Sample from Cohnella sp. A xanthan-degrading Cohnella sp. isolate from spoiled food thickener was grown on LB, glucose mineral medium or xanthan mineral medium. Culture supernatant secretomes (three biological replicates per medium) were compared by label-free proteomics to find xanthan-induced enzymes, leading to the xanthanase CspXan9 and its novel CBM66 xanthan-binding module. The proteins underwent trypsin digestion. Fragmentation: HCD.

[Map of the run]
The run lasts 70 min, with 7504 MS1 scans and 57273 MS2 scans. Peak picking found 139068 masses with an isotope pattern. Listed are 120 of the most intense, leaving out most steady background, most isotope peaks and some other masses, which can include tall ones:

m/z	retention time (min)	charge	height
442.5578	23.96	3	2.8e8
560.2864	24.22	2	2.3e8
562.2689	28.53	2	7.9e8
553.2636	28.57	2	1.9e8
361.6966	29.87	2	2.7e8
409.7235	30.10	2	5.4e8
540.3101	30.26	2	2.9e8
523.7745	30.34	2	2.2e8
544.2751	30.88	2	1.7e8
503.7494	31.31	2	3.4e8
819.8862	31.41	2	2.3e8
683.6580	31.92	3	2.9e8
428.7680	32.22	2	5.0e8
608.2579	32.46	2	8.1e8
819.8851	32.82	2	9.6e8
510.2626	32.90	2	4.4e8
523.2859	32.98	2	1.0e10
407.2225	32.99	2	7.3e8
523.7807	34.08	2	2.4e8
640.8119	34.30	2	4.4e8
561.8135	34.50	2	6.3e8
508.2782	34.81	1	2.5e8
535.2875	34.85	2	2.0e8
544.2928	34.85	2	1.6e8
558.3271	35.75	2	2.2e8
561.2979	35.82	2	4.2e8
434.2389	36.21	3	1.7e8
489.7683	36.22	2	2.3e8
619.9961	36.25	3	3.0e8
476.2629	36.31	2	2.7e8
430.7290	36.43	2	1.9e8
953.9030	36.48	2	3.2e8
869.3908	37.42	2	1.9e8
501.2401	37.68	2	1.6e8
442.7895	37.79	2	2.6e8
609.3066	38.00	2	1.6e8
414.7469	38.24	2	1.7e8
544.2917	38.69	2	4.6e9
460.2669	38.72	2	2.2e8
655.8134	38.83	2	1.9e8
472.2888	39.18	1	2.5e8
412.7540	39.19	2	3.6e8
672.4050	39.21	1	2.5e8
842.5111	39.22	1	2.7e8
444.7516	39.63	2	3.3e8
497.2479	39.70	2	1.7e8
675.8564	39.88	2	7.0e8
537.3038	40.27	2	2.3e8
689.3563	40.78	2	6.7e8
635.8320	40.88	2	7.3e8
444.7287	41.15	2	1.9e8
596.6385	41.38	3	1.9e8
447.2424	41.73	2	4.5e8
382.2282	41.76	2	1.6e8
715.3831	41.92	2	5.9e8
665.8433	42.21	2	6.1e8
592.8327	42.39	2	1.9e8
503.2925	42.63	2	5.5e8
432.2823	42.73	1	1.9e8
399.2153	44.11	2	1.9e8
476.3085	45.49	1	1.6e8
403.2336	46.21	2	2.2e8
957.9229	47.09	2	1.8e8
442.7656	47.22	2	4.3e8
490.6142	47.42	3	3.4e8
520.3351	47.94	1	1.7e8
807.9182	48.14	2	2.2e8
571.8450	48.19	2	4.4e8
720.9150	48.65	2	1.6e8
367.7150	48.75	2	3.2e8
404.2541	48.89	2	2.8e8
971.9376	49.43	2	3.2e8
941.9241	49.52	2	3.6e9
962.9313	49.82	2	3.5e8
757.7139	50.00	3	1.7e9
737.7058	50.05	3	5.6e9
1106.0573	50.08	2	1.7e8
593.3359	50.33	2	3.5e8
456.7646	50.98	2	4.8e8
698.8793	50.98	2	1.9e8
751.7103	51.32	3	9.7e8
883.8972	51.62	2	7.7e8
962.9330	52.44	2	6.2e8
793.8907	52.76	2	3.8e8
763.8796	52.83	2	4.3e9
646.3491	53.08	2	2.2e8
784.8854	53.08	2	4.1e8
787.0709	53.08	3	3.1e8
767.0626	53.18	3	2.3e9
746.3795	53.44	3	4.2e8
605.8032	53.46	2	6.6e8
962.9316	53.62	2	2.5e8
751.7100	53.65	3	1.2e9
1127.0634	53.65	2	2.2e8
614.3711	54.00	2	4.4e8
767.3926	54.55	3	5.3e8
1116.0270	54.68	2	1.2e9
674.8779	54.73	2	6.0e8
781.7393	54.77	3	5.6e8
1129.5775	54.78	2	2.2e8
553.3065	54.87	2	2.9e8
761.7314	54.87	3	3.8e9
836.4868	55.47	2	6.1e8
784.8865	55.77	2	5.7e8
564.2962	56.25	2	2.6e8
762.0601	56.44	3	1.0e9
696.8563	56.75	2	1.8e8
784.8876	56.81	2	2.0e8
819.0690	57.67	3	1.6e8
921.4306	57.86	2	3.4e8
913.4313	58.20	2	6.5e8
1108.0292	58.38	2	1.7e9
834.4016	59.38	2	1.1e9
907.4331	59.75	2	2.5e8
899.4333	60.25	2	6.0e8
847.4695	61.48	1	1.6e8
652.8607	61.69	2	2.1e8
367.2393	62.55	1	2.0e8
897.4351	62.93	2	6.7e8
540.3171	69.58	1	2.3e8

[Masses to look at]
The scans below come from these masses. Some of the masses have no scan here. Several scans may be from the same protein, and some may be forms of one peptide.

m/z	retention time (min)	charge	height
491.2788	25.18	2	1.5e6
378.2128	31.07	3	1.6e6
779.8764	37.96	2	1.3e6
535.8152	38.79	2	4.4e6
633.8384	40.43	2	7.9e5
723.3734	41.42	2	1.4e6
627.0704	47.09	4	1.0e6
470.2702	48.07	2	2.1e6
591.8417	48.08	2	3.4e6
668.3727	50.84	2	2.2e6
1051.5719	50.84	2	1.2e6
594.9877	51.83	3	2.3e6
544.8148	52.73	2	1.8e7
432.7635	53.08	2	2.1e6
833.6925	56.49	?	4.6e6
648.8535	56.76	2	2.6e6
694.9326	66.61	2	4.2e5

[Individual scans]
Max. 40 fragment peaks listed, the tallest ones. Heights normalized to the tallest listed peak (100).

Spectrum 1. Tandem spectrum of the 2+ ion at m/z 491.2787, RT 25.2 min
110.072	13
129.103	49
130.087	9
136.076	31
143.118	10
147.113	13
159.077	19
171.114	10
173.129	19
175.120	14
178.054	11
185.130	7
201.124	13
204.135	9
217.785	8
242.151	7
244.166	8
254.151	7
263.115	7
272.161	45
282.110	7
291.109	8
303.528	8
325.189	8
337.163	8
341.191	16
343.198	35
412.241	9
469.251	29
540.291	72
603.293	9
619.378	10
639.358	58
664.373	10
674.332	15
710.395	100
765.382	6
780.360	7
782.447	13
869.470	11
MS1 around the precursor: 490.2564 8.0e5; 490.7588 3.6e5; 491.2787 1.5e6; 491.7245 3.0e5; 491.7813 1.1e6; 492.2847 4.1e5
Ranked matches:
1. TGIAVAGAHGK (99%)
From: UDP-N-acetylmuramate--L-alanine ligase (murC, A0ABT6TDF5, Cohnella hashimotonis)
Marked peaks: 110.07 immonium H; 129.10 y1-18; 130.09 y1-17; 143.12 int(GI-28); 147.11 y1; 159.08 b2; 171.11 int(GI); 185.13 int(IA); 204.14 y2; 242.15 int(GIA); 244.17 a3; 254.15 b3-18; 272.16 b3; 325.19 b4-18; 337.16 int(AGAH); 341.19 y3; 343.20 b4; 412.24 y9^2; 469.25 y5; 540.29 y6; 639.36 y7; 710.40 y8

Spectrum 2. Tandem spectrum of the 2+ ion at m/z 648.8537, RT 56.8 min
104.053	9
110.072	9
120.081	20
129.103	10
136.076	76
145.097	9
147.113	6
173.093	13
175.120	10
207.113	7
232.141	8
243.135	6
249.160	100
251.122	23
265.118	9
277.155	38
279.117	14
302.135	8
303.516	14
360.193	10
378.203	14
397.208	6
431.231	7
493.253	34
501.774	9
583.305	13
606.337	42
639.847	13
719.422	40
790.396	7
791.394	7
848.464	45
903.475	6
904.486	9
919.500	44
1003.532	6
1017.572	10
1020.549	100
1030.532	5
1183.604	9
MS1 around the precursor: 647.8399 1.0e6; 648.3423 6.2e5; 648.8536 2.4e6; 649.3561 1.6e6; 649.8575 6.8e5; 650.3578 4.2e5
Ranked matches:
1. LYTAELLNFGR (99%)
From: Argininosuccinate lyase (argH, A0ABT6TUH2, Cohnella hashimotonis)
Marked peaks: 120.08 immonium F; 136.08 immonium Y; 145.10 int(TA-28); 173.09 int(TA); 175.12 y1; 232.14 y2; 243.14 int(EL); 249.16 a2; 265.12 int(YT); 277.16 b2; 302.14 int(TAE); 360.19 b3-18; 378.20 b3; 431.23 b4-18; 493.25 y4; 501.77 y9-18^2; 583.31 y10-18^2; 606.34 y5; 639.85 prec-18^2; 719.42 y6; 848.46 y7; 919.50 y8; 1003.53 y9-17; 1020.55 y9; 1183.60 y10

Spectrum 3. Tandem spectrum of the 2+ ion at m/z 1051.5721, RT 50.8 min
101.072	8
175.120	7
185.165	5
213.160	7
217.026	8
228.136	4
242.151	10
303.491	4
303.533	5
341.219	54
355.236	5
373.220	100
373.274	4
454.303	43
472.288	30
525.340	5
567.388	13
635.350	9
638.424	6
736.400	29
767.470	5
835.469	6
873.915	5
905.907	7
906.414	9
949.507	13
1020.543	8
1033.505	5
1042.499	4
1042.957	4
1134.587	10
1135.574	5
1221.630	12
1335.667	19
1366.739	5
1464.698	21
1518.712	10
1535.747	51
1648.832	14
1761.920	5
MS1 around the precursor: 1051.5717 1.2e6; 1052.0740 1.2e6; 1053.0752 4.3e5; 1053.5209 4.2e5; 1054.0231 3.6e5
Ranked matches: no confident match

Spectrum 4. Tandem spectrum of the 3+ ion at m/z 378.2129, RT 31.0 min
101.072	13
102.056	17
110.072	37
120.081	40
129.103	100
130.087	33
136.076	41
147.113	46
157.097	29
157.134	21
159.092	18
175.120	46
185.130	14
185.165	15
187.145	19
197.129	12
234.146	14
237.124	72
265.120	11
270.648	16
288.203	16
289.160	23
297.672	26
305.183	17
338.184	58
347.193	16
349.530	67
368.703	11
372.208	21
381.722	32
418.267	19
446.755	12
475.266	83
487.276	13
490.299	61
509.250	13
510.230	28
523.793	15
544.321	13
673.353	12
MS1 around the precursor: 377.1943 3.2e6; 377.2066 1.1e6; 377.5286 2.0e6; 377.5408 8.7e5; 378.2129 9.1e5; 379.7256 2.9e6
Ranked matches:
1. LKTDEQIASK (80%)
2. QELTDKLASK (10%)
Another sequence also explains some of the peaks.
From: Homoserine dehydrogenase (KB449_07850, A0ABT6TDU3, Cohnella hashimotonis), if the peptide is right
Marked peaks, taking the likeliest candidate: 101.07 immonium Q; 102.06 immonium E; 129.10 y1-18; 130.09 y1-17; 147.11 y1; 234.15 y2; 305.18 y3; 338.18 y6^2; 372.21 prec-18^3; 418.27 y4

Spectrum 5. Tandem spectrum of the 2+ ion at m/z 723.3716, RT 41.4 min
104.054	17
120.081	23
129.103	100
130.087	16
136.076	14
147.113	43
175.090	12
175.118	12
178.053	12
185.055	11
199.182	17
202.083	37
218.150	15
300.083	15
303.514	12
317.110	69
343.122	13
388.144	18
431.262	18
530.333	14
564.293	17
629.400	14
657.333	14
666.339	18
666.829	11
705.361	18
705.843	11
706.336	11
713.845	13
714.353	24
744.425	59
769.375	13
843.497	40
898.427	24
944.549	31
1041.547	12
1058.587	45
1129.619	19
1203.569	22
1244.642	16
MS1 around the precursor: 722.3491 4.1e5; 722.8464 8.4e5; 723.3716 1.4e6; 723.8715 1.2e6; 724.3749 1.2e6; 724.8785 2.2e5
Ranked matches:
1. SNDANTVDVVNAVK (99%)
From: Efflux RND transporter permease subunit (KB449_26540, A0ABT6TNZ3, Cohnella hashimotonis)
Marked peaks: 129.10 y1-18; 130.09 y1-17; 147.11 y1; 185.06 b2-17; 202.08 b2; 300.08 b3-17; 317.11 b3; 388.14 b4; 431.26 y4; 530.33 y5; 629.40 y6; 714.35 prec-18^2; 744.43 y7; 843.50 y8; 944.55 y9; 1041.55 y10-17; 1058.59 y10; 1129.62 y11; 1244.64 y12

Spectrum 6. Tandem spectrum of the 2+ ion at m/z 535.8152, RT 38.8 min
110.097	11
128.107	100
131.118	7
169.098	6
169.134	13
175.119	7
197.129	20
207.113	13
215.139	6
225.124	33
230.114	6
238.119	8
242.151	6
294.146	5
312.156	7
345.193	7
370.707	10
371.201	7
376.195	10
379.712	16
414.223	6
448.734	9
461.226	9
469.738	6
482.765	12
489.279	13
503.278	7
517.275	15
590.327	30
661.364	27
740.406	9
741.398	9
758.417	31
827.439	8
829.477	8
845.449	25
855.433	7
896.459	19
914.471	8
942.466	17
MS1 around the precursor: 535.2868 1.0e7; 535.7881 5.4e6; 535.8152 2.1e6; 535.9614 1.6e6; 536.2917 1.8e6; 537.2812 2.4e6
Ranked matches:
1. LQEALIGQAK (60%)
From: Argininosuccinate lyase (argH, A0ABT6TUH2, Cohnella hashimotonis), if the peptide is right
Marked peaks: 225.12 b2-17; 242.15 b2; 829.48 y8

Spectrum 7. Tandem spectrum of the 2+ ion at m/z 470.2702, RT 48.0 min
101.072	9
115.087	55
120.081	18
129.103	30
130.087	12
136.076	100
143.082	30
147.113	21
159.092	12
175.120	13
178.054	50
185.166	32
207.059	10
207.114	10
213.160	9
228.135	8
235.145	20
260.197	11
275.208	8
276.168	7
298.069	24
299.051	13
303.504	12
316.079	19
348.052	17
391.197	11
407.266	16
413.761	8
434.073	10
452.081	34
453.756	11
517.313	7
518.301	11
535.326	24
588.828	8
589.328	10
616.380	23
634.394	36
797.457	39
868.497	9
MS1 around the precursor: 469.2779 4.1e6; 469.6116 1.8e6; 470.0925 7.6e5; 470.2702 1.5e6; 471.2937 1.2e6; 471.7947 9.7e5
Ranked matches:
1. AAYVQFLK (99%)
From: UDP-N-acetylmuramate--L-alanine ligase (murC, A0ABT6TDF5, Cohnella hashimotonis)
Marked peaks: 101.07 immonium Q; 115.09 a2; 120.08 immonium F; 129.10 y1-18; 130.09 y1-17; 136.08 immonium Y; 143.08 b2; 147.11 y1; 228.14 int(VQ); 260.20 y2; 391.20 int(YVQ); 407.27 y3; 517.31 y4-18; 518.30 y4-17; 535.33 y4; 634.39 y5; 797.46 y6; 868.50 y7

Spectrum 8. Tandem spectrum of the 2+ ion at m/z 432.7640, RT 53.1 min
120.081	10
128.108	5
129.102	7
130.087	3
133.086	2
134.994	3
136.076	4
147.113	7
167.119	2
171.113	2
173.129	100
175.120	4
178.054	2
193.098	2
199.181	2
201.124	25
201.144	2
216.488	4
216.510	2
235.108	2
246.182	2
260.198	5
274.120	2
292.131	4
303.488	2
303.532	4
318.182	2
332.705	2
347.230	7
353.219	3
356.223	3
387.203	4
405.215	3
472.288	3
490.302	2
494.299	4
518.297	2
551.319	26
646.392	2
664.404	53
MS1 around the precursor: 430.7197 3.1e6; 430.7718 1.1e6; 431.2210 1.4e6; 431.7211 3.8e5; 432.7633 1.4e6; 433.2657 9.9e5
Ranked matches:
1. SIIGFSLK (95%)
From: Efflux RND transporter permease subunit (KB449_26540, A0ABT6TNZ3, Cohnella hashimotonis)
Marked peaks: 120.08 immonium F; 129.10 y1-18; 130.09 y1-17; 147.11 y1; 171.11 int(IG); 173.13 a2; 201.12 b2; 235.11 int(FS); 260.20 y2; 274.12 int(GFS-18); 292.13 int(GFS); 318.18 int(IGF); 332.71 y6^2; 347.23 y3; 353.22 b4-18; 405.22 int(IGFS); 490.30 a5; 494.30 y4; 518.30 b5; 551.32 y5; 646.39 y6-18; 664.40 y6

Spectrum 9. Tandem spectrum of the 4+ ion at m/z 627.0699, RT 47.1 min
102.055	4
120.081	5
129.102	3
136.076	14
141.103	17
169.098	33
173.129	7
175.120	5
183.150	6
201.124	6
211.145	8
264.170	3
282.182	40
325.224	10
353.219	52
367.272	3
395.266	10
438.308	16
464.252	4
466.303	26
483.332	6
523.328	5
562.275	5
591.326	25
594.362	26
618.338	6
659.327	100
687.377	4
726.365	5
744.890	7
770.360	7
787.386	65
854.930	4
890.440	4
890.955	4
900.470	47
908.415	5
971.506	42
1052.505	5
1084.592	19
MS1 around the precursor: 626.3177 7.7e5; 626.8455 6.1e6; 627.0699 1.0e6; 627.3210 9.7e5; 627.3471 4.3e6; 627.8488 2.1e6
Ranked matches:
1. LPGETVEAGYDLEYGKDTLAVHK (60%)
From: Adenine phosphoribosyltransferase (apt, A0ABT6TDK1, Cohnella hashimotonis), if the peptide is right
Marked peaks: 102.06 immonium E; 129.10 y1-18; 136.08 immonium Y; 183.15 a2; 211.15 b2; 687.38 y12^2; 726.37 b7; 744.89 y13^2; 854.93 y15^2; 890.44 y16^2

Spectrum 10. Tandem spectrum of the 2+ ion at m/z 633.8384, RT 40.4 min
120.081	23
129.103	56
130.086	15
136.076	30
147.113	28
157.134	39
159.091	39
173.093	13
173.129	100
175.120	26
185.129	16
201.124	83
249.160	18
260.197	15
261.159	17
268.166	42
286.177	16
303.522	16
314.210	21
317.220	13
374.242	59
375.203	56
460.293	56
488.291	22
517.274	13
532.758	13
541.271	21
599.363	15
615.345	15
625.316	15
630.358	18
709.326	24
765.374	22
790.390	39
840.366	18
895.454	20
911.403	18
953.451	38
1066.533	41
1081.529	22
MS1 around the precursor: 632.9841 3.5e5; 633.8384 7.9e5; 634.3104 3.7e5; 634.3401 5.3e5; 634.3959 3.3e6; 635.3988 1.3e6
Ranked matches:
1. TVLYC[Carbamidomethyl]IQQNK (90%)
From: Argininosuccinate lyase (argH, A0ABT6TUH2, Cohnella hashimotonis)
Marked peaks: 129.10 y1-18; 130.09 y1-17; 136.08 immonium Y; 147.11 y1; 173.13 a2; 201.12 b2; 261.16 y2; 314.21 b3; 517.27 y4; 625.32 prec-17^2; 630.36 y5; 790.39 y6; 953.45 y7; 1066.53 y8

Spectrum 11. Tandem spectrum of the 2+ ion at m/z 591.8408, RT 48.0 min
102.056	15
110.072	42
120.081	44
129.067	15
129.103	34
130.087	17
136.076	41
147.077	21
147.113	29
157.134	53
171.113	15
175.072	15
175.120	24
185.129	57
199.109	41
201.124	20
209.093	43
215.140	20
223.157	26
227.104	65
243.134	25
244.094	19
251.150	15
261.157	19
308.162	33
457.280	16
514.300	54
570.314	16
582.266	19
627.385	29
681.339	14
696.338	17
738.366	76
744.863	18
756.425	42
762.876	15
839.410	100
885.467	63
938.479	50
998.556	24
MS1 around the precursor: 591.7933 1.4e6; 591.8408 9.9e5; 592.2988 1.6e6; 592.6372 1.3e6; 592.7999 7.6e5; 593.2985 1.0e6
Ranked matches:
1. ALIEEIGPVGGK (99%)
From: Argininosuccinate lyase (argH, A0ABT6TUH2, Cohnella hashimotonis)
Marked peaks: 102.06 immonium E; 129.10 y1-18; 130.09 y1-17; 147.11 y1; 157.13 a2; 185.13 b2; 261.16 y3; 457.28 y5; 514.30 y6; 627.39 y7; 756.43 y8; 885.47 y9; 998.56 y10

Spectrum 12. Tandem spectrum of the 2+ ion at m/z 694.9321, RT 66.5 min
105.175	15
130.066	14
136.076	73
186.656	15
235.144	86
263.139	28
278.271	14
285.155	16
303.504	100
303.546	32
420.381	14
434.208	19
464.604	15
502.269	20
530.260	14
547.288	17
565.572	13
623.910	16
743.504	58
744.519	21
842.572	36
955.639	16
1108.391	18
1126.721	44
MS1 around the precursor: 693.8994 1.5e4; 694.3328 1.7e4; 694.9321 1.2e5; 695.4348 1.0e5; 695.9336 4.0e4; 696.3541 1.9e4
Ranked matches:
1. VYGNLVGLLTVLK (90%)
From: Argininosuccinate lyase (argH, A0ABT6TUH2, Cohnella hashimotonis)
Marked peaks: 136.08 immonium Y; 235.14 a2; 263.14 b2; 285.16 int(GNL); 434.21 b4; 530.26 b5-17; 547.29 b5; 743.50 y7; 842.57 y8; 1126.72 y11

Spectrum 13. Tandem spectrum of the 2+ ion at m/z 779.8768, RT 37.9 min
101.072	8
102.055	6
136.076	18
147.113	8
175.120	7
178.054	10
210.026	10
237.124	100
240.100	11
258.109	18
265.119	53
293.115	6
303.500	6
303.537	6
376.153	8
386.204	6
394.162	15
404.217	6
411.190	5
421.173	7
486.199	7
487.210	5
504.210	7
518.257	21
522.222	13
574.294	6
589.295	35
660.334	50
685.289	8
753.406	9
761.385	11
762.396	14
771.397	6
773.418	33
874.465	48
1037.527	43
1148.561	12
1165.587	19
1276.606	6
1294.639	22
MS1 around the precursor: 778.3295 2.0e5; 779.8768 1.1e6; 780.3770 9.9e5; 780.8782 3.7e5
Ranked matches:
1. TYEQYTLAANQQ[Deamidated]K (50%)
2. TYEQYTLAANQ[Deamidated]QK (40%)
3. TYEQYTLAAN[Deamidated]QQK (10%)
The fragments leave the site open.
From: Efflux RND transporter permease subunit (KB449_26540, A0ABT6TNZ3, Cohnella hashimotonis)
Marked peaks, taking the likeliest candidate: 101.07 immonium Q; 102.06 immonium E; 136.08 immonium Y; 147.11 y1; 237.12 a2; 240.10 int(EQ-18); 258.11 int(EQ); 265.12 b2; 293.12 int(YE); 376.15 b3-18; 386.20 y3-18; 394.16 b3; 404.22 y3; 421.17 int(YEQ); 504.21 b4-18; 518.26 y4; 522.22 b4; 574.29 y10-18^2; 589.30 y5; 660.33 y6; 685.29 b5; 773.42 y7; 874.47 y8; 1037.53 y9; 1148.56 y10-17; 1165.59 y10; 1294.64 y11

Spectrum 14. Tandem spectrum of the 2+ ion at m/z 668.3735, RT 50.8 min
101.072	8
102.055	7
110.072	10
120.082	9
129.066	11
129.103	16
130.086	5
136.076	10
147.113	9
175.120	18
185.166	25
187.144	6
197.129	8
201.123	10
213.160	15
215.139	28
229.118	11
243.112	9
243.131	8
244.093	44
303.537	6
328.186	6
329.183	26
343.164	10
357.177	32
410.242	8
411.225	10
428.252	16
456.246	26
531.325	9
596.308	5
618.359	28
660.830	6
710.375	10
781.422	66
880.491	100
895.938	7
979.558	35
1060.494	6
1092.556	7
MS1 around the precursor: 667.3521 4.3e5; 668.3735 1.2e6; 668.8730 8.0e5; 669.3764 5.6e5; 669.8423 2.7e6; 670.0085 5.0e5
Ranked matches:
1. GAN[Deamidated]LVVYSTALAR (98%)
From: UDP-N-acetylmuramate--L-alanine ligase (murC, A0ABT6TDF5, Cohnella hashimotonis)
Marked peaks: 101.07 a2; 129.07 b2; 136.08 immonium Y; 175.12 y1; 185.17 int(LV-28); 201.12 int(N[Deamidated]L-28); 213.16 int(LV); 229.12 int(N[Deamidated]L); 244.09 b3; 328.19 int(N[Deamidated]LV); 329.18 a4; 357.18 b4; 428.25 a5; 456.25 b5; 531.33 y5; 618.36 y6; 781.42 y7; 880.49 y8; 979.56 y9

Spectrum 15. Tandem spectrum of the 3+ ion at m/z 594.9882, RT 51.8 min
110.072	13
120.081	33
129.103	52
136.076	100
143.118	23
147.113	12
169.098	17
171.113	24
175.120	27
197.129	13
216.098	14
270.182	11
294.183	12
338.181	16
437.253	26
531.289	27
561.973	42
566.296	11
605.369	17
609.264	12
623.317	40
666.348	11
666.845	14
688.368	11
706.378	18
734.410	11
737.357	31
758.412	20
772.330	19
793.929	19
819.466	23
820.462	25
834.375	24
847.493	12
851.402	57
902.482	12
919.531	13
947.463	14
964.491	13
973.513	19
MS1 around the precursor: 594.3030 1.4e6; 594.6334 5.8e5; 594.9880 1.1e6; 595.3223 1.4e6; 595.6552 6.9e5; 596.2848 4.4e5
Ranked matches:
1. FKDITTLLNNGEVYR (98%)
From: Adenine phosphoribosyltransferase (apt, A0ABT6TDK1, Cohnella hashimotonis)
Marked peaks: 120.08 immonium F; 136.08 immonium Y; 175.12 y1; 338.18 y2; 437.25 y3; 566.30 y4; 623.32 y5; 688.37 b6-18; 706.38 b6; 737.36 y6; 819.47 b7; 834.38 y7-17; 851.40 y7; 947.46 y8-17; 964.49 y8

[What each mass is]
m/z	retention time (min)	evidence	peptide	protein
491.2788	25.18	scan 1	TGIAVAGAHGK	murC
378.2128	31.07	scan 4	LKTDEQIASK (uncertain)	Homoserine dehydrogenase (A0ABT6TDU3), if the peptide is right
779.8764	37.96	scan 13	TYEQYTLAANQQ[Deamidated]K (site uncertain)	Efflux RND transporter permease subunit (A0ABT6TNZ3)
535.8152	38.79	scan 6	LQEALIGQAK (uncertain)	argH, if the peptide is right
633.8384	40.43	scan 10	TVLYC[Carbamidomethyl]IQQNK	argH
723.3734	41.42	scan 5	SNDANTVDVVNAVK	Efflux RND transporter permease subunit (A0ABT6TNZ3)
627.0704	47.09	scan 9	LPGETVEAGYDLEYGKDTLAVHK (uncertain)	apt, if the peptide is right
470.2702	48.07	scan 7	AAYVQFLK	murC
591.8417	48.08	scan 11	ALIEEIGPVGGK	argH
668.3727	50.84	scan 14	GAN[Deamidated]LVVYSTALAR	murC
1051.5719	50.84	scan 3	unassigned	-
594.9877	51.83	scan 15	FKDITTLLNNGEVYR	apt
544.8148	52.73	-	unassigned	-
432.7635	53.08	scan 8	SIIGFSLK	Efflux RND transporter permease subunit (A0ABT6TNZ3)
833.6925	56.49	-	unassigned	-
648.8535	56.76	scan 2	LYTAELLNFGR	argH
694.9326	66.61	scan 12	VYGNLVGLLTVLK	argH

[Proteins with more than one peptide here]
- Scans 1, 7 and 14: 3 peptides of UDP-N-acetylmuramate--L-alanine ligase (murC, A0ABT6TDF5, Cohnella hashimotonis). These scans cover residues 63-75, 105-115 and 197-204 of its 462 residues.
- Scans 2, 10, 11 and 12: 4 peptides of Argininosuccinate lyase (argH, A0ABT6TUH2, Cohnella hashimotonis). These scans cover residues 91-102, 210-220, 299-311 and 391-400 of its 471 residues. Scan 6 may belong here too.
- Scans 5, 8 and 13: 3 peptides of Efflux RND transporter permease subunit (KB449_26540, A0ABT6TNZ3, Cohnella hashimotonis). These scans cover residues 3-10, 327-340 and 738-750 of its 1060 residues.